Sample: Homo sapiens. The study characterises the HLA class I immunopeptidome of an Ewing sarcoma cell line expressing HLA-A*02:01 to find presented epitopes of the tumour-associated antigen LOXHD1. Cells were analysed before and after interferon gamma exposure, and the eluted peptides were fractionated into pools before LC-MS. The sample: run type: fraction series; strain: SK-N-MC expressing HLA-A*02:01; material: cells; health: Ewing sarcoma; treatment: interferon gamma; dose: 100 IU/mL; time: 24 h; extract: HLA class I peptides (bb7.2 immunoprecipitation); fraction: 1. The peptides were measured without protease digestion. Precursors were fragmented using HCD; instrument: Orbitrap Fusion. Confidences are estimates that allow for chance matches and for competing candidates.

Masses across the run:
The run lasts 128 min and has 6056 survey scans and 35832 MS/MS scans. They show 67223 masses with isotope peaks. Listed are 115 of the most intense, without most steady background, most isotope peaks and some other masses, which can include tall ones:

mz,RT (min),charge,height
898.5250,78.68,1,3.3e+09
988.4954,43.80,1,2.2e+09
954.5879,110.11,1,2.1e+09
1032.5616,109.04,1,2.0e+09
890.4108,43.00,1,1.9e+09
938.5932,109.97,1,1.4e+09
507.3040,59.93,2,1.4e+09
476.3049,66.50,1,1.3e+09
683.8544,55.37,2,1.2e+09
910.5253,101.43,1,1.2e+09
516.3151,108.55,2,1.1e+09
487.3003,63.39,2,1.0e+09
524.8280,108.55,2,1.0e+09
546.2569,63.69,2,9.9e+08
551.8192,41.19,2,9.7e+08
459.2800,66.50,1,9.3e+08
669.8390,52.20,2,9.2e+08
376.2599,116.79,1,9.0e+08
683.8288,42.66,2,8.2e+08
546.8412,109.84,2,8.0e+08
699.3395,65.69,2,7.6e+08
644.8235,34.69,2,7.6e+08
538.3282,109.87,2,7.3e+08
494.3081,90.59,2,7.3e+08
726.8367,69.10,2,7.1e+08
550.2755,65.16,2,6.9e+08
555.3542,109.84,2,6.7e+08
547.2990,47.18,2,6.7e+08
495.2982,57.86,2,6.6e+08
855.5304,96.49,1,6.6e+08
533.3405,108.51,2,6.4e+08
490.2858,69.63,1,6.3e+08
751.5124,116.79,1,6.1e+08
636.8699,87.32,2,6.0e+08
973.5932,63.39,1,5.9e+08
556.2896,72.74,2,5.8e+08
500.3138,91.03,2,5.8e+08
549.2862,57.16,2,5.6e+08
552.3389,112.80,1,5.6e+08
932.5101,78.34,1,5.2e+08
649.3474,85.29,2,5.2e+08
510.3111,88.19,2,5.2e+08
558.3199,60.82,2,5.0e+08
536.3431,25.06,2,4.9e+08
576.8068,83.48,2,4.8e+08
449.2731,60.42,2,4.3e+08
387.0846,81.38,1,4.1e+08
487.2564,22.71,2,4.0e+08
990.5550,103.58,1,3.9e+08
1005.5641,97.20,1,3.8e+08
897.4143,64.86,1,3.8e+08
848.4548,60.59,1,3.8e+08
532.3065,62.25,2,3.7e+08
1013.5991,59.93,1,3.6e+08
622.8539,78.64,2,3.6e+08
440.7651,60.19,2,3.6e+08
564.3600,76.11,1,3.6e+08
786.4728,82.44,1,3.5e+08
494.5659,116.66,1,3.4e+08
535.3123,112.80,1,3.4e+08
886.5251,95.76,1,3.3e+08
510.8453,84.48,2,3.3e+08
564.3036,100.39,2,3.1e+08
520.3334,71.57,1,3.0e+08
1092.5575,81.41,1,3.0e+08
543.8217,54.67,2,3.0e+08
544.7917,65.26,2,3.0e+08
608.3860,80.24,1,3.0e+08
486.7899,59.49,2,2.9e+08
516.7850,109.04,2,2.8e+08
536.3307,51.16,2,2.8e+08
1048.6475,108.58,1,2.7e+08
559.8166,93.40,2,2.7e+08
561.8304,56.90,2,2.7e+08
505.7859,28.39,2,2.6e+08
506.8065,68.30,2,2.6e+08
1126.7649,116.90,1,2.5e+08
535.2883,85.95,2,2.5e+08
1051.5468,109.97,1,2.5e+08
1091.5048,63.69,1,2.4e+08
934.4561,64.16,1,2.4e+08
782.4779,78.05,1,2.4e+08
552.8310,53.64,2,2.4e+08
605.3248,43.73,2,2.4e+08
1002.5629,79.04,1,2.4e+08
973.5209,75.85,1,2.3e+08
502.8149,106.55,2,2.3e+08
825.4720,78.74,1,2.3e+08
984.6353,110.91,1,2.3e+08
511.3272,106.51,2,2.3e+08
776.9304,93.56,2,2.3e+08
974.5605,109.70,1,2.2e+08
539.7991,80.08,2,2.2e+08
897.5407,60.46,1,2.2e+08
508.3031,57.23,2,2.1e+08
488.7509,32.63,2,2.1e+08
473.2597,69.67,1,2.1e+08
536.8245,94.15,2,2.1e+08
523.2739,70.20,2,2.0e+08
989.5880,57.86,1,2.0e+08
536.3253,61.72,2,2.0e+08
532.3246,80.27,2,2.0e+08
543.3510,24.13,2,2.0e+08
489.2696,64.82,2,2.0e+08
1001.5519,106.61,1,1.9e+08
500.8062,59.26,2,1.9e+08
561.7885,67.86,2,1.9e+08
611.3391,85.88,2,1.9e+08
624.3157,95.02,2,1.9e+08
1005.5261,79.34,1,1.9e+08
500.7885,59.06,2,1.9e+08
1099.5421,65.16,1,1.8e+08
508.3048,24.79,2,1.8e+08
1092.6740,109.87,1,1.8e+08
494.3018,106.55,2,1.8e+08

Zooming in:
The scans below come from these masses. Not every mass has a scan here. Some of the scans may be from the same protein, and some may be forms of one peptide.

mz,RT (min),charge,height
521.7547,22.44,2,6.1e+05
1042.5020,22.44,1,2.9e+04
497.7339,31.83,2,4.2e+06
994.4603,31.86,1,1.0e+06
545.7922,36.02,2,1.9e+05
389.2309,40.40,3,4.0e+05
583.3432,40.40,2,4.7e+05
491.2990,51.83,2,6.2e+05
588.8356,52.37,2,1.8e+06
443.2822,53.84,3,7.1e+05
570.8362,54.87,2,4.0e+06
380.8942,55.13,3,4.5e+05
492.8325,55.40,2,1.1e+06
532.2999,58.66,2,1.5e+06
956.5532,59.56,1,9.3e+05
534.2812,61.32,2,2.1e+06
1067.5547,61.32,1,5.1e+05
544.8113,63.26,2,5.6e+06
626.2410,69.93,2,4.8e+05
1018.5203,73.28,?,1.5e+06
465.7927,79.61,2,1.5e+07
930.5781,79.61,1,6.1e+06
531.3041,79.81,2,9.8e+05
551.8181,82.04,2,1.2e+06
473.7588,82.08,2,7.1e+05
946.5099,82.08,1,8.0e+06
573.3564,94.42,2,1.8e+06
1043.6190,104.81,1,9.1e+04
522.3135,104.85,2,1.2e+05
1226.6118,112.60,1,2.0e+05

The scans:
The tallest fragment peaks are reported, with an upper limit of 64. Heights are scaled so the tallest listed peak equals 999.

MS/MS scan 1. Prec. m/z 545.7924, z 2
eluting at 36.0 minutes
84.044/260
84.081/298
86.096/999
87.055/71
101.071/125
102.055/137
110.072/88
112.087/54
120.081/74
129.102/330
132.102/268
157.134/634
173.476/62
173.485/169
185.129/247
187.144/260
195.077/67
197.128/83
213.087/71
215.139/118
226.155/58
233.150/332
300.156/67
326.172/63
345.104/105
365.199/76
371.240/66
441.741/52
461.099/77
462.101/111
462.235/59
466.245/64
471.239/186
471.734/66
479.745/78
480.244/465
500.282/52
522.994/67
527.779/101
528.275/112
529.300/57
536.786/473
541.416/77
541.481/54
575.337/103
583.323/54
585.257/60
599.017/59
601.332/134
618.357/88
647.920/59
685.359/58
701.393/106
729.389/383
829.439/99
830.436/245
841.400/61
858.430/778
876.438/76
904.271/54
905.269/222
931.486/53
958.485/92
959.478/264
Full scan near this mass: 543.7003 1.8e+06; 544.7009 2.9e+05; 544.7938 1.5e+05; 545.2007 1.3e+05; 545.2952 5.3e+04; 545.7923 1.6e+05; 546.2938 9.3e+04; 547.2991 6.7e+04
Fragment annotation:
  84.044 immonium E-H2O
  86.096 immonium L/I
  101.071 immonium Q
  102.055 immonium E
  112.087 immonium R-NH3
  132.102 y_1
  187.144 a_2
  197.128 b_2-H2O
  215.139 b_2
  233.150 y_2
  365.199 b_6 2+
  371.240 b_3
  471.239 b_8-H2O 2+
  471.734 b_8-NH3 2+
  480.244 b_8 2+
  500.282 b_4
  536.786 precursor-H2O 2+
  583.323 b_5-H2O
  601.332 b_5
  701.393 a_6
  729.389 b_6
  830.436 a_7
  841.400 b_7-NH3
  858.430 b_7
  876.438 y_7
  931.486 a_8
  959.478 b_8
Leading candidate: TLRETQETL [0.99]
Protein: Liprin-alpha-1 (PPFIA1, Q13136)

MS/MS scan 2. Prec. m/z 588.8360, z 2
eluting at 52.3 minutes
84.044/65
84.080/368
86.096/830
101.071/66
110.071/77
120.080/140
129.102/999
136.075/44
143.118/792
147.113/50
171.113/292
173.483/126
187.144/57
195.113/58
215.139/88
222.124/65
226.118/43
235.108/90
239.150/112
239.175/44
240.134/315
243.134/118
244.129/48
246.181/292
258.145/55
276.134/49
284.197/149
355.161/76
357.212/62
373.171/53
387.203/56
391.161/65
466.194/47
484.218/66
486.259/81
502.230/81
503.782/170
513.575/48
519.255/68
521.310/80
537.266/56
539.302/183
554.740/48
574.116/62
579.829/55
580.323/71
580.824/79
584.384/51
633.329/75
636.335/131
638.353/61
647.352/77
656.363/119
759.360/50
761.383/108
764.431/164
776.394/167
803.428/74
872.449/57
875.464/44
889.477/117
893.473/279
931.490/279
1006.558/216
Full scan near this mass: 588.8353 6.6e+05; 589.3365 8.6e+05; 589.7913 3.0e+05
Fragment annotation:
  84.044 immonium E-H2O
  84.080 immonium K-NH3
  86.096 immonium L/I
  101.071 immonium Q
  120.080 immonium F
  143.118 a_2
  171.113 b_2
  215.139 int. LE-CO
  240.134 int. EK-H2O
  243.134 int. LE
  244.129 int. KD
  246.181 y_2
  258.145 int. EK
  276.134 int. FQ
  284.197 b_3
  355.161 int. EKD-H2O
  357.212 y_3-NH3
  373.171 int. EKD
  391.161 int. DFQ
  486.259 int. LEKD
  503.782 y_8 2+
  519.255 int. KDFQ
  521.310 y_4
  579.829 precursor-H2O 2+
  580.323 precursor-NH3 2+
  580.824 precursor-NH3 2+ M+1
  636.335 y_5
  638.353 b_6-H2O
  656.363 b_6
  764.431 y_6
  803.428 b_7
  875.464 y_7-H2O
  893.473 y_7
  931.490 b_8
  1006.558 y_8
Leading candidate: GLLEKDFQKV [0.99]
Protein: Serine hydroxymethyltransferase, cytosolic (SHMT1, P34896)

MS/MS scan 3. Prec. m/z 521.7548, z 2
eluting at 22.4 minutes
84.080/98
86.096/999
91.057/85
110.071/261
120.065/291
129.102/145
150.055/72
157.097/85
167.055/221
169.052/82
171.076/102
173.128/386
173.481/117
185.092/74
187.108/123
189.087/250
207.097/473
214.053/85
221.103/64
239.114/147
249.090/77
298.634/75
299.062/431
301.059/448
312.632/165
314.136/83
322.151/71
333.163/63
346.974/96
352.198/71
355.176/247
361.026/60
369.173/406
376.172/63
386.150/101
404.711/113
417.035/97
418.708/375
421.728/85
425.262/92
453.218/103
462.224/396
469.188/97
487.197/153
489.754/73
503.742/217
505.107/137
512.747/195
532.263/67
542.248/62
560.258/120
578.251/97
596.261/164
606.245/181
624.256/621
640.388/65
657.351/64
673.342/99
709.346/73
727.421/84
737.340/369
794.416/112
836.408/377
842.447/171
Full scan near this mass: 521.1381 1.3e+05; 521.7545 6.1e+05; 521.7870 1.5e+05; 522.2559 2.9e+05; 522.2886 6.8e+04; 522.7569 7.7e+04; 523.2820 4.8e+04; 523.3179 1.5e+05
Fragment annotation:
  86.096 immonium L/I
  110.071 immonium H
  120.065 y_1
  185.092 b_2-CH4SO
  187.108 int. VS
  189.087 y_2-H2O
  207.097 y_2
  221.103 int. HT-H2O
  239.114 int. HT
  249.090 b_2
  312.632 b_5 2+
  322.151 b_3-CH4SO
  352.198 int. THI
  369.173 b_6 2+
  376.172 int. HTH
  386.150 b_3
  418.708 b_7 2+
  453.218 b_8-H2O 2+
  462.224 b_8 2+
  469.188 b_4-H2O
  487.197 b_4
  489.754 precursor-CH4SO 2+
  512.747 precursor-H2O 2+
  560.258 b_5-CH4SO
  596.261 a_5
  606.245 b_5-H2O
  624.256 b_5
  657.351 y_6
  673.342 b_6-CH4SO
  709.346 a_6
  737.340 b_6
  794.416 y_7
  836.408 b_7
Leading candidate: TM[+15.9949]HTHIVST [0.99]
Protein: Protein transport protein Sec31A (SEC31A, O94979)

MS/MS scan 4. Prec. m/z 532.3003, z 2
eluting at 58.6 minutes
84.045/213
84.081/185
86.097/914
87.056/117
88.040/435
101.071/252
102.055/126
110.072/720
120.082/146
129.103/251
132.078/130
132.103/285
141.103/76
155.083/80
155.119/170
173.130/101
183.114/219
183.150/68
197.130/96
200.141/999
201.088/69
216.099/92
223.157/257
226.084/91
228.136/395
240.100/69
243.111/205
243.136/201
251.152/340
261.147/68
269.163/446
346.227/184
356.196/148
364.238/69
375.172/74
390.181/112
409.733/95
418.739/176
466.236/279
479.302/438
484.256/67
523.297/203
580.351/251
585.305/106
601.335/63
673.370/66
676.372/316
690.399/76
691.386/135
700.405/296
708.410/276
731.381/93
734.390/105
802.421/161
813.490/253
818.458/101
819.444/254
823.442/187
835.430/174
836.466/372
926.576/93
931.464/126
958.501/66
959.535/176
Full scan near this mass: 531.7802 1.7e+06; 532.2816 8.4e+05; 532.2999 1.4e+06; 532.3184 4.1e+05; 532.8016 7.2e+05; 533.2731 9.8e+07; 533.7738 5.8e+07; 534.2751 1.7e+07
Fragment annotation:
  84.045 immonium Q-NH3
  86.097 immonium L/I
  87.056 a_1
  101.071 immonium Q
  110.072 immonium H
  132.103 y_1
  200.141 a_2
  228.136 b_2
  251.152 y_2-H2O
  269.163 y_2
  356.196 b_3
  364.238 y_3-H2O
  409.733 y_7-H2O 2+
  418.739 y_7 2+
  479.302 y_4
  484.256 b_4
  523.297 precursor-H2O 2+
  580.351 y_5
  585.305 b_5
  690.399 y_6-H2O
  691.386 y_6-NH3
  708.410 y_6
  818.458 y_7-H2O
  819.444 y_7-NH3
  836.466 y_7
Leading candidate: NLQQTPLHL [0.99]
Protein: NF-kappa-B inhibitor alpha (NFKBIA, P25963)

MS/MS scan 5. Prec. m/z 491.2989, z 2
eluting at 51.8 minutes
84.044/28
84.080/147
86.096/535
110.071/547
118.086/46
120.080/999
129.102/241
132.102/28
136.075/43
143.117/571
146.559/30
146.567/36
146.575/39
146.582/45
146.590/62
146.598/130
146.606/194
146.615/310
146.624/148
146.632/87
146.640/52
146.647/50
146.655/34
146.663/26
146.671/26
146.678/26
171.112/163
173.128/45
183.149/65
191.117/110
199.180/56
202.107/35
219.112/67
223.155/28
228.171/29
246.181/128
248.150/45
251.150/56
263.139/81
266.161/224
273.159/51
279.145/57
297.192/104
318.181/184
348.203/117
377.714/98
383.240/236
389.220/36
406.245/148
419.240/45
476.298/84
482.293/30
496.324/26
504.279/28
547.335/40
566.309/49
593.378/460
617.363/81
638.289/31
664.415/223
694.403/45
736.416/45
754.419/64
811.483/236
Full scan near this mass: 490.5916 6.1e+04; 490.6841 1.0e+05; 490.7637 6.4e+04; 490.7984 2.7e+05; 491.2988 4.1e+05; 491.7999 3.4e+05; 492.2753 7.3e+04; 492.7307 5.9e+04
Fragment annotation:
  84.080 immonium K-NH3
  86.096 immonium L/I
  110.071 immonium H
  118.086 y_1
  120.080 immonium F
  143.117 a_2
  171.112 b_2
  191.117 int. FA-CO
  219.112 int. FA
  223.155 int. IH-CO
  228.171 y_2-H2O
  246.181 y_2
  251.150 int. IH
  266.161 int. HK
  297.192 y_5 2+
  318.181 b_3
  348.203 int. PIH
  383.240 y_3
  389.220 b_4
  406.245 y_7 2+
  419.240 int. APIH
  476.298 int. PIHK
  482.293 precursor-H2O 2+
  496.324 y_4
  593.378 y_5
  664.415 y_6
  736.416 b_7
  811.483 y_7
Leading candidate: GLFAPIHKV [0.99]
Protein: CAP-Gly domain-containing linker protein 2 (CLIP2, Q9UDT6)

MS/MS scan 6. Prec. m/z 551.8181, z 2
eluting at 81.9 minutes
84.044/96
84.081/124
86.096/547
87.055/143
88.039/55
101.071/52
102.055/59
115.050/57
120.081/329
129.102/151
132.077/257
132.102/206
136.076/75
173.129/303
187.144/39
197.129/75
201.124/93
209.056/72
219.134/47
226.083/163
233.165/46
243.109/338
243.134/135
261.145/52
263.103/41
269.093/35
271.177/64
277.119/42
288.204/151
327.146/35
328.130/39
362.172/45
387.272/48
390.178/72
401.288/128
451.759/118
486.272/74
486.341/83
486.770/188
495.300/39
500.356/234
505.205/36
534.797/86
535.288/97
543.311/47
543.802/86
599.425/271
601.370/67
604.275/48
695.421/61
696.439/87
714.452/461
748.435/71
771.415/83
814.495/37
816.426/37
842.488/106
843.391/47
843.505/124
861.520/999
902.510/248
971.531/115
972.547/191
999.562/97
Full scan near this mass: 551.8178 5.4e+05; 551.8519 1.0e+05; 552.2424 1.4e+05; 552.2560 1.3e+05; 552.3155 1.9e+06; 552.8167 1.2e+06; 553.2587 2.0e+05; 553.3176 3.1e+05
Fragment annotation:
  84.044 immonium E-H2O
  86.096 immonium L/I
  101.071 immonium Q
  102.055 immonium E
  120.081 immonium F
  132.102 y_1
  173.129 a_2
  201.124 b_2
  243.134 y_2-H2O
  261.145 y_2
  451.759 y_7 2+
  486.272 b_8 2+
  695.421 b_6
  771.415 int. PRQLFE
  814.495 a_7
  842.488 b_7
  902.510 y_7
  971.531 b_8
Leading candidate: SLPRQLFEI [0.95]
Protein: Translation factor GUF1, mitochondrial (GUF1, Q8N442)
Another precursor seems to contribute: NQFDVVIRL/2 at m/z 552.31, with b_2 243.109, y_2 288.204, b_3 390.178, y_3 401.288, y_4 500.356, b_4 505.205, y_5 599.425, b_5 604.275, y_6 714.452, b_7 816.426, y_7 861.520

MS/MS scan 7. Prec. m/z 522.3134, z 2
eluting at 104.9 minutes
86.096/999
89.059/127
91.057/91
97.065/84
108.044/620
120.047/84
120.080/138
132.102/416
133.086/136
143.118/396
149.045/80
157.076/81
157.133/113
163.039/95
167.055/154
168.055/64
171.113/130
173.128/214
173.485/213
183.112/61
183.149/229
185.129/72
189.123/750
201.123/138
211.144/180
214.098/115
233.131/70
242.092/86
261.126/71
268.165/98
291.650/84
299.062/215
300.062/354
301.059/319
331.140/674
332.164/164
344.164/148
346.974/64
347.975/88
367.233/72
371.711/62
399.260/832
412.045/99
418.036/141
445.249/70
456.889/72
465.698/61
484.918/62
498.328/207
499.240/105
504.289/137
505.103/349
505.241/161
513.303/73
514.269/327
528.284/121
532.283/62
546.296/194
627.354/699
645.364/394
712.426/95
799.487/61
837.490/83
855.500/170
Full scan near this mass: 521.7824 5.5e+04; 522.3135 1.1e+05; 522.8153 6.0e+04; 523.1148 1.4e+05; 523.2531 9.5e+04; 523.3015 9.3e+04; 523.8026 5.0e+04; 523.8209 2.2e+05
Fragment annotation:
  86.096 immonium L/I
  132.102 y_1
  157.133 a_2
  171.113 y_2-H2O
  173.128 int. TV-CO
  183.112 int. TV-H2O
  183.149 int. PI-CO
  185.129 b_2
  189.123 y_2
  201.123 int. TV
  211.144 int. PI
  233.131 int. LM[+15.9949]-CO
  261.126 int. LM[+15.9949]
  268.165 b_3-CH4SO
  332.164 b_3
  367.233 int. VPIG
  399.260 y_4
  445.249 b_4
  498.328 y_5
  513.303 precursor-H2O 2+
  528.284 b_5-H2O
  546.296 b_5
  627.354 b_6-H2O
  645.364 b_6
  837.490 b_8-H2O
  855.500 b_8
Leading candidate: ALM[+15.9949]ITVPIGL [0.99]
Protein: Vacuolar ATPase assembly integral membrane protein VMA21 (VMA21, Q3ZAQ7)

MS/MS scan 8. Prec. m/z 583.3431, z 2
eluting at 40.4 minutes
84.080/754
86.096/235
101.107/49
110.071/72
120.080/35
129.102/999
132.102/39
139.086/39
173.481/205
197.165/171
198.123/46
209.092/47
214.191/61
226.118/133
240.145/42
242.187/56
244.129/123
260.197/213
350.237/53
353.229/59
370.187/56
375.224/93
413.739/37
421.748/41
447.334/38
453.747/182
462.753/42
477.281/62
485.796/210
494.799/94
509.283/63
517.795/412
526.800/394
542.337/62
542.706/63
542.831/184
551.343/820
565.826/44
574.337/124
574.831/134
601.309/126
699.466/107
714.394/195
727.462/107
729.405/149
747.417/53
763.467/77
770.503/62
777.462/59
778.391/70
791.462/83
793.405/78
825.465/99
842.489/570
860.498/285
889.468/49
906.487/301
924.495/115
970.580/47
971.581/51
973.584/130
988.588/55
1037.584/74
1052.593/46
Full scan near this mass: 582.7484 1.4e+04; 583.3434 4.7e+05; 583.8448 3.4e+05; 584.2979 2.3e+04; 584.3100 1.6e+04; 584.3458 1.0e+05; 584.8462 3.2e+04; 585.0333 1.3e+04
Fragment annotation:
  84.080 immonium K-NH3
  86.096 immonium L/I
  101.107 a_1
  120.080 immonium F
  132.102 y_1
  214.191 a_2
  242.187 b_2
  260.197 y_2
  375.224 y_3
  453.747 b_7 2+
  462.753 y_7 2+
  509.283 b_8-NH3 2+
  517.795 b_8 2+
  551.343 precursor-CH4SO 2+
  574.337 precursor-H2O 2+
  574.831 precursor-NH3 2+
  727.462 b_6-CH4SO
  763.467 a_6
  777.462 y_6
  791.462 b_6
  842.489 b_7-CH4SO
  860.498 y_7-CH4SO
  889.468 b_7-NH3
  906.487 b_7
  924.495 y_7
  970.580 b_8-CH4SO
  971.581 b_8-CH4SO M+1
  973.584 y_8-CH4SO
  1037.584 y_8
Leading candidate: KIM[+15.9949]RFVDKI [0.99]
Protein: Testis-expressed protein 2 (TEX2, Q8IWB9)

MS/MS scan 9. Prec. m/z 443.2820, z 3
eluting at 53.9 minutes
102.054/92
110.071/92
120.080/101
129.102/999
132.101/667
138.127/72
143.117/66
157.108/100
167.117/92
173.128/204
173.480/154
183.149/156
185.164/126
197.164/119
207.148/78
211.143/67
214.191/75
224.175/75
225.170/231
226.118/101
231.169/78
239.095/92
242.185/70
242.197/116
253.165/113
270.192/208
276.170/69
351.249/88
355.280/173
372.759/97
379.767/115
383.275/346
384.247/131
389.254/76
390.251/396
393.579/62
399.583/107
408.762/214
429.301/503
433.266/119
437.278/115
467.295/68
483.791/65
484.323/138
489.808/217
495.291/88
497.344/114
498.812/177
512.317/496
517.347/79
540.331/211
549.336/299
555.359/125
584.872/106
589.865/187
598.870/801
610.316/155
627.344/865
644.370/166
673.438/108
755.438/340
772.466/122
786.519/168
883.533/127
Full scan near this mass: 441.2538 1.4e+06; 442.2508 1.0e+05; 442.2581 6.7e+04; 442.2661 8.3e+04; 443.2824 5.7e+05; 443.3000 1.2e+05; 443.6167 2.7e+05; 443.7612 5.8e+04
Fragment annotation:
  102.054 immonium E
  132.101 y_1
  214.191 int. KI-CO
  231.169 y_2
  242.185 int. KI
  242.197 a_2
  253.165 b_2-NH3
  270.192 b_2
  351.249 y_6 2+
  355.280 a_3
  383.275 b_3
  408.762 y_7 2+
  433.266 b_7-H2O 2+
  437.278 precursor-H2O 3+
  484.323 a_4
  489.808 b_8-H2O 2+
  495.291 b_4-NH3
  498.812 b_8 2+
  512.317 b_4
  540.331 b_9-H2O 2+
  549.336 b_9 2+
  589.865 b_10-H2O 2+
  598.870 b_10 2+
  610.316 b_5-NH3
  627.344 b_5
  755.438 b_6
  883.533 b_7
Leading candidate: RLLEDKKITVL [0.99]
Protein: Mucosa-associated lymphoid tissue lymphoma translocation protein 1 (MALT1, Q9UDY8)

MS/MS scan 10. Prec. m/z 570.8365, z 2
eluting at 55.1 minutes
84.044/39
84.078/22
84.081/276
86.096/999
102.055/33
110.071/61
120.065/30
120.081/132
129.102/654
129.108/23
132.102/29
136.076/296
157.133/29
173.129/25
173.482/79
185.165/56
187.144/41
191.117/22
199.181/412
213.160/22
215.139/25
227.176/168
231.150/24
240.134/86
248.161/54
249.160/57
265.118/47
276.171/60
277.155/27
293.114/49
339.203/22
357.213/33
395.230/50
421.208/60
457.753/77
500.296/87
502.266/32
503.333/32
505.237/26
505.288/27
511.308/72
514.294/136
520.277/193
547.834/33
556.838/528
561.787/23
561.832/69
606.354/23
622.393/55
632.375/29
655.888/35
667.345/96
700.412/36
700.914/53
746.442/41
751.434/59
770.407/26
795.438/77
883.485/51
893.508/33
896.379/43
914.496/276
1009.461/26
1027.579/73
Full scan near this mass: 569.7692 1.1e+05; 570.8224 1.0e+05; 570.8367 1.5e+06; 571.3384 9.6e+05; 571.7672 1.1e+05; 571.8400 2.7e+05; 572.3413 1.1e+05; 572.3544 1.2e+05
Fragment annotation:
  84.044 immonium E-H2O
  84.081 immonium K-NH3
  86.096 immonium L/I
  102.055 y_1-H2O
  120.065 y_1
  120.081 immonium F
  136.076 immonium Y
  199.181 a_2
  227.176 b_2
  248.161 y_2
  249.160 int. LY-CO
  265.118 int. YE-CO
  276.171 int. FK
  277.155 int. LY
  293.114 int. YE
  339.203 int. EKV-H2O
  357.213 int. EKV
  395.230 y_3
  421.208 int. YEK
  457.753 y_7 2+
  503.333 int. KVFK
  505.288 y_8-H2O 2+
  511.308 b_8 2+
  514.294 y_8 2+
  520.277 int. YEKV
  561.832 precursor-H2O 2+
  622.393 y_5
  746.442 b_6
  751.434 y_6
  893.508 b_7
  914.496 y_7
  1027.579 y_8
Leading candidate: LLYEKVFKT [0.99]
Protein: OTU domain-containing protein 4 (OTUD4, Q01804)

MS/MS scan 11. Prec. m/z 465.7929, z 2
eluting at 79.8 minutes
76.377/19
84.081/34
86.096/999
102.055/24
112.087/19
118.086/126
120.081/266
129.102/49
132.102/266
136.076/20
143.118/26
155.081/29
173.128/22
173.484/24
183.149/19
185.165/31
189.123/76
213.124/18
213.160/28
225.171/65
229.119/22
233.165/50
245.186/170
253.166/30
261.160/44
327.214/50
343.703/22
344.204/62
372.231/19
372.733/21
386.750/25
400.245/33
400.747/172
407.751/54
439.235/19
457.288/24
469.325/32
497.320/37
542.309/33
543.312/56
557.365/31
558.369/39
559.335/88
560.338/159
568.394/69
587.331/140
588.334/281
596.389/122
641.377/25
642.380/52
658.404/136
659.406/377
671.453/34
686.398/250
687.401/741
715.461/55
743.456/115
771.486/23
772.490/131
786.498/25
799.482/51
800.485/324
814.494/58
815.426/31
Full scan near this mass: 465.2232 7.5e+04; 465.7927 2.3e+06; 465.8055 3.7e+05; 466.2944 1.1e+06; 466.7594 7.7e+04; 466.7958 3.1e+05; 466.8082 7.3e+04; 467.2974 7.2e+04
Fragment annotation:
  86.096 immonium L/I
  112.087 immonium R-NH3
  132.102 y_1
  136.076 immonium Y
  245.186 y_2
  253.166 b_2-NH3
  327.214 b_3
  343.703 b_6 2+
  400.245 b_7 2+
  559.335 a_5
  587.331 b_5
  658.404 a_6
  686.398 b_6
  771.486 a_7
  799.482 b_7
Leading candidate: RLGPYVLL [0.85]; or anything else [0.15]
Protein: Tribbles homolog 3 (TRIB3, Q96RU7)

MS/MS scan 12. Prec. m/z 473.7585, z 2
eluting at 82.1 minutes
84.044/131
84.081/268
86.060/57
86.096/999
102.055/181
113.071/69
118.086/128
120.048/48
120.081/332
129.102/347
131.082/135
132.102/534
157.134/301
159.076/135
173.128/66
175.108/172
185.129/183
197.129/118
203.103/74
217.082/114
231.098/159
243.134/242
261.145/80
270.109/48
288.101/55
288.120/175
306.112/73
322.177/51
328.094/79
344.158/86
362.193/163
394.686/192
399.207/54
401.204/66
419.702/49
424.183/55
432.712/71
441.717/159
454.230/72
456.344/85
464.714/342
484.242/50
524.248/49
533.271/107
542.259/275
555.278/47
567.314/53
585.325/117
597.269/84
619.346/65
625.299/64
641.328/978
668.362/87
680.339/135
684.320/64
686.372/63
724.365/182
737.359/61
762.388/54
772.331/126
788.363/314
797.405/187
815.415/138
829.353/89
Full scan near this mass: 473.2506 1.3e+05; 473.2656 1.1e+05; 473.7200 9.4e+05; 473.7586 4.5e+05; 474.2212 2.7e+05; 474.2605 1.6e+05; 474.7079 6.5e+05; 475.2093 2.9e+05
Fragment annotation:
  84.044 immonium E-H2O
  86.096 immonium L/I
  102.055 immonium E
  132.102 y_1
  157.134 a_2
  185.129 b_2
  243.134 y_2-H2O
  261.145 y_2
  270.109 int. SEA-H2O
  288.120 int. SEA
  362.193 y_3
  401.204 b_4
  454.230 b_5-H2O
  567.314 b_6-H2O
  585.325 b_6
  668.362 b_7-H2O
  686.372 b_7
  762.388 y_7
  797.405 b_8-H2O
  815.415 b_8
Leading candidate: ALSEALTEL [0.98]
Protein: Serine hydroxymethyltransferase, cytosolic (SHMT1, P34896)

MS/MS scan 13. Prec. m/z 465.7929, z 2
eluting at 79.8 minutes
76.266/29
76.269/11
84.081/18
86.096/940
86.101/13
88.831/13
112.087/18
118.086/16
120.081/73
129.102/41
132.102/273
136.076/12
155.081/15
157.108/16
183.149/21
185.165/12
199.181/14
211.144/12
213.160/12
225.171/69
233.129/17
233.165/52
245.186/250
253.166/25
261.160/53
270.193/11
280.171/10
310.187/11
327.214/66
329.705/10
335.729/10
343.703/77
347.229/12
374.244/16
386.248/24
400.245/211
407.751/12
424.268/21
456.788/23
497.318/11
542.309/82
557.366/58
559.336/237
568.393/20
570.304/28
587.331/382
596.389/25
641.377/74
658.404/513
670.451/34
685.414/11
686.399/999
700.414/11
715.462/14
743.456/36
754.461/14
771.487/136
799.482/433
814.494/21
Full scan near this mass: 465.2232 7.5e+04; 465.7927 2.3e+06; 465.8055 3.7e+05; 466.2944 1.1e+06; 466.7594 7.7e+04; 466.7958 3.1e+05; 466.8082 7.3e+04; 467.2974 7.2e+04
Same precursor as scan 11 and at about the same time. Recurring here: that scan's b_3, b_5, b_6, b_6 2+, b_7, b_7 2+, y_1 and y_2.
Fragment annotation:
  86.096 immonium L/I
  112.087 immonium R-NH3
  132.102 y_1
  136.076 immonium Y
  155.081 int. GP
  185.165 int. VL-CO
  213.160 int. VL
  245.186 y_2
  253.166 b_2-NH3
  270.193 b_2
  310.187 b_3-NH3
  327.214 b_3
  343.703 b_6 2+
  400.245 b_7 2+
  424.268 b_4
  456.788 precursor-H2O 2+
  559.336 a_5
  570.304 b_5-NH3
  587.331 b_5
  658.404 a_6
  686.399 b_6
  771.487 a_7
  799.482 b_7
Leading candidate: RLGPYVLL [0.98]
Protein: Tribbles homolog 3 (TRIB3, Q96RU7)

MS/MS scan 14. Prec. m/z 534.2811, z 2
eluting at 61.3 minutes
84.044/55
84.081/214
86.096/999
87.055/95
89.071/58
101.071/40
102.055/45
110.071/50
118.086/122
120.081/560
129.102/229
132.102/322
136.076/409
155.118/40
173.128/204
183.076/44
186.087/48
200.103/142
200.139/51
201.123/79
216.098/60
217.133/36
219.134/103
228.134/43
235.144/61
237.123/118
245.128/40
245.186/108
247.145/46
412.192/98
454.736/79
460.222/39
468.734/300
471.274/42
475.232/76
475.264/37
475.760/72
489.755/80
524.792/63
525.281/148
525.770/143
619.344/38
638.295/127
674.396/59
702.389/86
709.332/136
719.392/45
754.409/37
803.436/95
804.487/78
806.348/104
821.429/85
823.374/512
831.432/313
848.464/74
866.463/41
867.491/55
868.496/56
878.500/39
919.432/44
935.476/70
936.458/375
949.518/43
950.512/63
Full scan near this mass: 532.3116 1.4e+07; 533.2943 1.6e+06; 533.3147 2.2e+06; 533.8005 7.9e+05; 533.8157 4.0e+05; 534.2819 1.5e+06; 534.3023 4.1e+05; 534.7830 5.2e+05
Fragment annotation:
  84.044 immonium Q-NH3
  84.081 immonium K-NH3
  86.096 immonium L/I
  87.055 immonium N
  101.071 immonium Q
  132.102 y_1
  136.076 immonium Y
  186.087 int. AN
  200.139 int. NL-CO
  216.098 int. SQ
  228.134 int. NL
  245.186 y_2
  412.192 b_7 2+
  460.222 b_8-NH3 2+
  468.734 b_8 2+
  475.232 b_4
  525.770 precursor-NH3 2+
  638.295 b_5
  709.332 b_6
  806.348 b_7-NH3
  823.374 b_7
  919.432 b_8-NH3
  936.458 b_8
Leading candidate: KMSQYANLL [0.99]
Protein: Protein transport protein Sec31A (SEC31A, O94979)
Another precursor seems to contribute: AQIKPFYTV/2 at m/z 533.80, with y_1 118.086, b_2 200.103, y_2 219.134, y_6 754.409, b_7 848.464, y_7 867.491, b_8 949.518

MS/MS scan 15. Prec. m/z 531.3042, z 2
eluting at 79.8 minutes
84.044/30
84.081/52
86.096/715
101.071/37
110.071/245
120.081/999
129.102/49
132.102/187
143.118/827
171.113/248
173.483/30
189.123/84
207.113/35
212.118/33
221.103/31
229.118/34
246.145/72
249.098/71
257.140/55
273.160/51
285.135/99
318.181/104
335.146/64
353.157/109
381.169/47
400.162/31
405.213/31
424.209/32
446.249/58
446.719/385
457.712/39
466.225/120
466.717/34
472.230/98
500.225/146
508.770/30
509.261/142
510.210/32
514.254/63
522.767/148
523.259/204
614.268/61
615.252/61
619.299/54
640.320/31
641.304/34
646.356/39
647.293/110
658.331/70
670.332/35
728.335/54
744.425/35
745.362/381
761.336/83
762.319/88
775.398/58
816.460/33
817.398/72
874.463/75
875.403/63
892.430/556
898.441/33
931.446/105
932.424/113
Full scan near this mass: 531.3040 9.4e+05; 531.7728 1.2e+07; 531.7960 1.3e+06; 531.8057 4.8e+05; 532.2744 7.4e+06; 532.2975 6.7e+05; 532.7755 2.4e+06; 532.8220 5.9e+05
Fragment annotation: nothing assigned
Leading candidate: no confident match
Some peaks fit a peptide that may have been co-isolated: GLFSQHFNL/2 at m/z 531.77, with y_1 132.102, b_2 171.113, y_2 246.145, b_3 318.181, b_4 405.213, y_5 658.331, b_6 670.332, y_6 745.362, b_7 817.398, y_7 892.430, b_8 931.446

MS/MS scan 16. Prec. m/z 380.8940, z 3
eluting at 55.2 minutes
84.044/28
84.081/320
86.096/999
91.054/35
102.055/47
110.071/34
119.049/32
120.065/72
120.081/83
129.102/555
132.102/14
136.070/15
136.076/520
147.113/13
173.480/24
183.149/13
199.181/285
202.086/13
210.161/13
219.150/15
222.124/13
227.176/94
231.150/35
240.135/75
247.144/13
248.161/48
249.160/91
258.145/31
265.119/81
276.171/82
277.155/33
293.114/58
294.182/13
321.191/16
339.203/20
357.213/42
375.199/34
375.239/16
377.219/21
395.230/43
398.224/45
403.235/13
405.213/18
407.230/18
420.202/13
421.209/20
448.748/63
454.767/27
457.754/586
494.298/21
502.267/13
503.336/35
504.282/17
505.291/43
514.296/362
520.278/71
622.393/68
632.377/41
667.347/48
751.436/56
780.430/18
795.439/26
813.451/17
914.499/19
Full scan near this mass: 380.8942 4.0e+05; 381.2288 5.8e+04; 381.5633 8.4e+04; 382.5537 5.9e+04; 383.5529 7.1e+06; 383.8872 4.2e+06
The same neutral mass as scan 10, in a different charge state and at about the same time. Recurring here: that scan's y_1, y_2, y_3, y_5, y_6, y_7, y_7 2+ and y_8 2+.
Fragment annotation:
  84.044 immonium E-H2O
  84.081 immonium K-NH3
  86.096 immonium L/I
  102.055 y_1-H2O
  120.065 y_1
  120.081 immonium F
  136.076 immonium Y
  199.181 a_2
  219.150 int. VF-CO
  227.176 b_2
  240.135 int. EK-H2O
  247.144 int. VF
  248.161 y_2
  249.160 int. LY-CO
  258.145 int. EK
  265.119 int. YE-CO
  276.171 int. FK
  277.155 int. LY
  293.114 int. YE
  339.203 int. EKV-H2O
  357.213 int. EKV
  375.239 int. KVF
  377.219 y_3-H2O
  395.230 y_3
  421.209 int. YEK
  448.748 y_7-H2O 2+
  457.754 y_7 2+
  494.298 y_4
  503.336 int. KVFK
  504.282 int. EKVF
  505.291 y_8-H2O 2+
  514.296 y_8 2+
  520.278 int. YEKV
  622.393 y_5
  751.436 y_6
  914.499 y_7
Leading candidate: LLYEKVFKT [0.99]
Protein: OTU domain-containing protein 4 (OTUD4, Q01804)

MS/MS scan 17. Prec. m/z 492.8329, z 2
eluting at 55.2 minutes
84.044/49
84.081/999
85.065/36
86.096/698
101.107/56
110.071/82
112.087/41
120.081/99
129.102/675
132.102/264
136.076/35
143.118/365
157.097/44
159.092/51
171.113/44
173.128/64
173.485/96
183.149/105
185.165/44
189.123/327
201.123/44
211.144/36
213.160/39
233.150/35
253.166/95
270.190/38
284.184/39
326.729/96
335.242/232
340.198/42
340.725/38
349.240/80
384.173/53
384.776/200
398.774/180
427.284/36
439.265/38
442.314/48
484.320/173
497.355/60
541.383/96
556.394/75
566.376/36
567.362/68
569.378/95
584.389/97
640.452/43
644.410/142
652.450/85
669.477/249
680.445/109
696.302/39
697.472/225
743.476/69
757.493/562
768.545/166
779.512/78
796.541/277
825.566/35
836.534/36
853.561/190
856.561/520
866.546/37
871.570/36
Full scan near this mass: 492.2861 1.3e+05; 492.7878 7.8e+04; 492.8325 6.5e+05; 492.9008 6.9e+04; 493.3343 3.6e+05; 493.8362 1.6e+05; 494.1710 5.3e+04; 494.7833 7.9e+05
Fragment annotation:
  84.081 immonium K-NH3
  86.096 immonium L/I
  101.107 a_1
  112.087 immonium R-NH3
  129.102 int. VG-CO
  132.102 y_1
  157.097 int. VG
  171.113 y_2-H2O
  173.128 int. SI-CO
  185.165 int. VL-CO
  189.123 y_2
  201.123 int. SI
  211.144 b_2-NH3
  213.160 int. VL
  270.190 int. LR
  284.184 b_5-NH3 2+
  340.725 b_6-NH3 2+
  349.240 b_6 2+
  398.774 b_7 2+
  427.284 b_8 2+
  484.320 precursor-NH3 2+
  497.355 b_4
  556.394 a_5
  566.376 b_5-H2O
  567.362 b_5-NH3
  584.389 b_5
  644.410 y_6
  669.477 a_6
  680.445 b_6-NH3
  697.472 b_6
  757.493 y_7
  768.545 a_7
  779.512 b_7-NH3
  796.541 b_7
  825.566 a_8
  836.534 b_8-NH3
  853.561 b_8
  856.561 y_8
Leading candidate: KVLRSIVGI [0.99]
Protein: Zinc finger protein 395 (ZNF395, Q9H8N7)

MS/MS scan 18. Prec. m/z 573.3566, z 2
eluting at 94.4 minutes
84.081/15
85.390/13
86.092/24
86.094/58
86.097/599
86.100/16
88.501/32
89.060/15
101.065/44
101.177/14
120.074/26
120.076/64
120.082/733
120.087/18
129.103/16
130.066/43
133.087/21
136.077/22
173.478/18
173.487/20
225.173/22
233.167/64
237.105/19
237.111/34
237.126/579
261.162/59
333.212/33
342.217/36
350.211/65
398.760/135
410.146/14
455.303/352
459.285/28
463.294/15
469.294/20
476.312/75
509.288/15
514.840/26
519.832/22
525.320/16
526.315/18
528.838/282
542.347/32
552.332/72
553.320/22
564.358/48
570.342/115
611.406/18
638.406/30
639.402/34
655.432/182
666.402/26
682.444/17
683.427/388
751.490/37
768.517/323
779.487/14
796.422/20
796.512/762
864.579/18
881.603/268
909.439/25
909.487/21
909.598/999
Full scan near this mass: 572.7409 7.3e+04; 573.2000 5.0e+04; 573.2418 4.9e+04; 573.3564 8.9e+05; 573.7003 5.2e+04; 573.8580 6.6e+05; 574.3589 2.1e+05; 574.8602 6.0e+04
Fragment annotation:
  86.097 immonium L/I
  120.082 immonium F
  233.167 int. IF-CO
  237.126 y_2
  261.162 int. IF
  333.212 b_7-H2O 2+
  342.217 b_7 2+
  350.211 y_3
  398.760 b_8 2+
  455.303 b_9 2+
  463.294 y_4
  469.294 b_5
  519.832 b_10-H2O 2+
  528.838 b_10 2+
  542.347 a_6
  552.332 b_6-H2O
  553.320 b_6-NH3
  564.358 precursor-H2O 2+
  570.342 b_6
  655.432 a_7
  666.402 b_7-NH3
  683.427 b_7
  768.517 a_8
  779.487 b_8-NH3
  796.512 b_8
  881.603 a_9
  909.598 b_9
Leading candidate: RLAGATLLIFA [0.99]
Protein: ADP-ribosylation factor-like protein 2 (ARL2, P36404)

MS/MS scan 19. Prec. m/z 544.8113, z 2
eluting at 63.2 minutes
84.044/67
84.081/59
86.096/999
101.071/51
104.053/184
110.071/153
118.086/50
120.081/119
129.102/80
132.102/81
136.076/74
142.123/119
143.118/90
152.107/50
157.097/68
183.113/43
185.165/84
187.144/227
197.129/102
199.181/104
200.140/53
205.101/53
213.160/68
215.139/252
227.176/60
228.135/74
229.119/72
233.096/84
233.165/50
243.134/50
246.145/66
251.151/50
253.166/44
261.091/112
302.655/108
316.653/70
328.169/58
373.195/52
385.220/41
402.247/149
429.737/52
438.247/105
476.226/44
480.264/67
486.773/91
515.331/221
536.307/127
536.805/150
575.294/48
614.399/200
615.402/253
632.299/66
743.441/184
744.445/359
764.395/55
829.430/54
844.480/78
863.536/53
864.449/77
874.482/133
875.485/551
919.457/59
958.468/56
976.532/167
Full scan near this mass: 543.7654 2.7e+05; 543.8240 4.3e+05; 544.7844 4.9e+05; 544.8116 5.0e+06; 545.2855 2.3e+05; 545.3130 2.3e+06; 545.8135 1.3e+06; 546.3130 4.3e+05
Fragment annotation:
  84.044 immonium E-H2O
  86.096 immonium L/I
  101.071 immonium Q
  104.053 immonium M
  118.086 y_1
  185.165 int. VI-CO
  187.144 a_2
  197.129 b_2-H2O
  205.101 int. TM-CO
  213.160 int. VI
  215.139 b_2
  228.135 y_2-H2O
  229.119 y_2-NH3
  233.096 int. TM
  246.145 y_2
  261.091 int. ME
  328.169 b_3-H2O
  385.220 y_3-NH3
  402.247 y_3
  515.331 y_4
  614.399 y_5
  743.441 y_6
  874.482 y_7
Leading candidate: LTMEVIRQV [0.99]
Protein: NF-kappa-B inhibitor alpha (NFKBIA, P25963)

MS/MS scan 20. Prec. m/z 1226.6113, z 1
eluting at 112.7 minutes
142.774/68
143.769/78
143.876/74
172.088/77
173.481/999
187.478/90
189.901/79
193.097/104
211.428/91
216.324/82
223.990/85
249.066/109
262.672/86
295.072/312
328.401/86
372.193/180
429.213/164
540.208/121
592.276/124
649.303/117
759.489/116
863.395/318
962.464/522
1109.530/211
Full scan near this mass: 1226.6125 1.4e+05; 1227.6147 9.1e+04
Fragment annotation:
  372.193 b_3
  429.213 b_4
  592.276 b_5
  649.303 b_6
  863.395 b_8
  962.464 b_9
  1109.530 b_10
Leading candidate: [-17.0265]-QLFGYGDVVFV [0.99]
Protein: Ketohexokinase (KHK, P50053)

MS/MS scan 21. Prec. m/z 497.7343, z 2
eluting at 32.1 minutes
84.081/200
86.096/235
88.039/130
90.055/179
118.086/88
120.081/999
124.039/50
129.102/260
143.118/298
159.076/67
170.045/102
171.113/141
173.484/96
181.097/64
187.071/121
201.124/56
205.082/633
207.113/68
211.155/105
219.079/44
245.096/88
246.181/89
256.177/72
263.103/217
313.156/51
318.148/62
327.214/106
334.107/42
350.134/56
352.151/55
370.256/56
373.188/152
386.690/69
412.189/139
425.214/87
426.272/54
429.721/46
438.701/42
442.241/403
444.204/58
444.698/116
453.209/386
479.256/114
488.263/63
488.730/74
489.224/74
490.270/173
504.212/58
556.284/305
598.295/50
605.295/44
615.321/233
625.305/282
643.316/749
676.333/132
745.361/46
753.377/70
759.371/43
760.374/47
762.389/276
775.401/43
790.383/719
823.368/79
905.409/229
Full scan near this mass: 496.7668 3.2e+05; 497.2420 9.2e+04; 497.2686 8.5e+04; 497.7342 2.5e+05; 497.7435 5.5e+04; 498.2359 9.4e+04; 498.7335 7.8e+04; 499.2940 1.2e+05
Fragment annotation:
  88.039 immonium D
  90.055 y_1
  120.081 immonium F
  143.118 int. VA-CO
  171.113 int. VA
  187.071 y_2-H2O
  205.082 y_2
  256.177 b_2
  263.103 int. FD
  313.156 b_6-H2O 2+
  327.214 b_3
  350.134 int. SFD
  352.151 y_3
  386.690 b_7-H2O 2+
  425.214 b_4-NH3
  442.241 b_4
  444.204 b_8-H2O 2+
  444.698 b_8-NH3 2+
  453.209 b_8 2+
  488.730 precursor-H2O 2+
  489.224 precursor-NH3 2+
  556.284 b_5
  615.321 a_6
  625.305 b_6-H2O
  643.316 b_6
  762.389 a_7
  790.383 b_7
  905.409 b_8
Leading candidate: RVADNSFDA [0.99]
Protein: Nucleolar and coiled-body phosphoprotein 1 (NOLC1, Q14978)

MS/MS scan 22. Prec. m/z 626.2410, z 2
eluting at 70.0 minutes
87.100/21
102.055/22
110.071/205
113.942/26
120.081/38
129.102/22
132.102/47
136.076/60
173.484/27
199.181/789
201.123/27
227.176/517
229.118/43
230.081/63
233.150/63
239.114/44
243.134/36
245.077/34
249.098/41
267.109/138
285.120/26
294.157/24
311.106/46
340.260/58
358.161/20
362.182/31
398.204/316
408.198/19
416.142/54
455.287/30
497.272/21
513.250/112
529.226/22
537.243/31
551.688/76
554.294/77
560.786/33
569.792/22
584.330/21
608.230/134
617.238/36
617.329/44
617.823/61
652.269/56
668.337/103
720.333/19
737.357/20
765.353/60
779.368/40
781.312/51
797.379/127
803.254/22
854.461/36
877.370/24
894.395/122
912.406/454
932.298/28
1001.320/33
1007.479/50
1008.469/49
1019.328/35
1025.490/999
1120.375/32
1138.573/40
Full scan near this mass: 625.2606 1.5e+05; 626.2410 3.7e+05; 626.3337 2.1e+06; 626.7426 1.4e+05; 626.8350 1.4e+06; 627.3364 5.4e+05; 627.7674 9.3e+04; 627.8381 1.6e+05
Fragment annotation:
  102.055 immonium E
  120.081 immonium F
  132.102 y_1
  136.076 immonium Y
  233.150 y_2
  311.106 b_2
  617.238 precursor-H2O 2+
  803.254 b_6
  932.298 b_7
  1001.320 b_8-H2O
  1019.328 b_8
  1120.375 b_9
Leading candidate: YM[+15.9949]FDDDESTL [0.90]
Protein: Neurite extension and migration factor (NEXMIF, Q5QGS0)
Another precursor seems to contribute: LIIDENGVHEL/2 at m/z 626.33, with b_2 227.176, b_3 340.260, y_3 398.204, b_4 455.287, y_4 497.272, y_5 554.294, b_5 584.330, y_6 668.337, y_7 797.379, b_8 854.461, y_8 912.406, y_9 1025.490, y_10 1138.573

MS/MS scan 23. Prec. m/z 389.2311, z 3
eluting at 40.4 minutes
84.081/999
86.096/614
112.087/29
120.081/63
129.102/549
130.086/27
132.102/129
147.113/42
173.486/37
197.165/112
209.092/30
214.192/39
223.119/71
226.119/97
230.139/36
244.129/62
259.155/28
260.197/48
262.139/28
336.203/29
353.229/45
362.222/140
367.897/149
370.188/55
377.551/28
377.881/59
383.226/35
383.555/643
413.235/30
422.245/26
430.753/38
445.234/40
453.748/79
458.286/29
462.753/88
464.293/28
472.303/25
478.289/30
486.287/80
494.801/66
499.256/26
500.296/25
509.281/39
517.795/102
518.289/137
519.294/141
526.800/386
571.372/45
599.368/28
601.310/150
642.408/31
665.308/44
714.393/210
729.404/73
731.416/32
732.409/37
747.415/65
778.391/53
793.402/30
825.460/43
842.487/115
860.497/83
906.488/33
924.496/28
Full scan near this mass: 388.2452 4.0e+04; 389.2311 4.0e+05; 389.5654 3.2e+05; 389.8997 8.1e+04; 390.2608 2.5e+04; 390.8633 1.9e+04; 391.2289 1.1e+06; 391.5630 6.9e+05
Same neutral mass as scan 8, in a different charge state and at about the same time. Shared peaks include scan 8's b_7, b_7 2+, b_8 2+, y_1, y_2, y_7 and y_7 2+.
Fragment annotation:
  84.081 immonium K-NH3
  86.096 immonium L/I
  112.087 immonium R-NH3
  120.081 immonium F
  132.102 y_1
  214.192 a_2
  260.197 y_2
  367.897 precursor-CH4SO 3+
  383.226 precursor-H2O 3+
  383.555 precursor-NH3 3+
  430.753 y_7-CH4SO 2+
  445.234 b_7-NH3 2+
  453.748 b_7 2+
  462.753 y_7 2+
  509.281 b_8-NH3 2+
  517.795 b_8 2+
  519.294 y_8 2+
  842.487 b_7-CH4SO
  860.497 y_7-CH4SO
  906.488 b_7
  924.496 y_7
Leading candidate: KIM[+15.9949]RFVDKI [0.99]
Protein: Testis-expressed protein 2 (TEX2, Q8IWB9)

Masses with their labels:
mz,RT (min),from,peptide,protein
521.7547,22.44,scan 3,TM[+15.9949]HTHIVST,SEC31A
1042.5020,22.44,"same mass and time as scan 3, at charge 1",TM[+15.9949]HTHIVST,SEC31A
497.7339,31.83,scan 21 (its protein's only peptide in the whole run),RVADNSFDA,NOLC1 (rests on one peptide)
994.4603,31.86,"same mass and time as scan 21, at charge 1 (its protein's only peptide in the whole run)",RVADNSFDA,NOLC1 (rests on one peptide)
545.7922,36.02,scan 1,TLRETQETL,PPFIA1
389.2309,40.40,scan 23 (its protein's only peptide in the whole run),KIM[+15.9949]RFVDKI,TEX2 (rests on one peptide)
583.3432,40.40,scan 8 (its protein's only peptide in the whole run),KIM[+15.9949]RFVDKI,TEX2 (rests on one peptide)
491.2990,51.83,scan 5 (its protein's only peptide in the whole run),GLFAPIHKV,CLIP2 (rests on one peptide)
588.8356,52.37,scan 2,GLLEKDFQKV,SHMT1
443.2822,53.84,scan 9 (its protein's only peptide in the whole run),RLLEDKKITVL,MALT1 (rests on one peptide)
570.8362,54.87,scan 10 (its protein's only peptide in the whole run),LLYEKVFKT,OTUD4 (rests on one peptide)
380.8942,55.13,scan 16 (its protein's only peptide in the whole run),LLYEKVFKT,OTUD4 (rests on one peptide)
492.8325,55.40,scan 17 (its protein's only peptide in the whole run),KVLRSIVGI,ZNF395 (rests on one peptide)
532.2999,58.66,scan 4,NLQQTPLHL,NFKBIA
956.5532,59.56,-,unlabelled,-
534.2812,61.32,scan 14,KMSQYANLL,SEC31A
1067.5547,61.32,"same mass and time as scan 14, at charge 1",KMSQYANLL,SEC31A
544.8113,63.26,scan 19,LTMEVIRQV,NFKBIA
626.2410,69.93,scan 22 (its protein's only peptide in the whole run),YM[+15.9949]FDDDESTL,NEXMIF (rests on one peptide)
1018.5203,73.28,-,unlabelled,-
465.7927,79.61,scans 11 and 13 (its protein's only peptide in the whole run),RLGPYVLL,TRIB3 (rests on one peptide)
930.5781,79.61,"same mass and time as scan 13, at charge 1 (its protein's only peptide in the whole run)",RLGPYVLL,TRIB3 (rests on one peptide)
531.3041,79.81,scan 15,unlabelled,-
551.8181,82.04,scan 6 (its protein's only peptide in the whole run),SLPRQLFEI,GUF1 (rests on one peptide)
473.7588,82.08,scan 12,ALSEALTEL,SHMT1
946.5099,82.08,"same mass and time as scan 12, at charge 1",ALSEALTEL,SHMT1
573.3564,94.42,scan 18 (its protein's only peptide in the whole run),RLAGATLLIFA,ARL2 (rests on one peptide)
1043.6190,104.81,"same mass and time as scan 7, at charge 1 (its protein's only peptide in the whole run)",ALM[+15.9949]ITVPIGL,VMA21 (rests on one peptide)
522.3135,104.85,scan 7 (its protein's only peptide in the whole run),ALM[+15.9949]ITVPIGL,VMA21 (rests on one peptide)
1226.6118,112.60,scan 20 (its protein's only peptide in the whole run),[-17.0265]-QLFGYGDVVFV,KHK (rests on one peptide)

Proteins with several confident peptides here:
- Scans 2 and 12: 2 peptides of Serine hydroxymethyltransferase, cytosolic (SHMT1, P34896). These scans cover residues 337-345 and 412-421 of its 483 residues.
- Scans 3 and 14: 2 peptides of Protein transport protein Sec31A (SEC31A, O94979). These scans cover residues 749-757 and 1187-1195 of its 1220 residues.
- Scans 4 and 19: 2 peptides of NF-kappa-B inhibitor alpha (NFKBIA, P25963). These scans cover residues 89-97 and 109-117 of its 317 residues.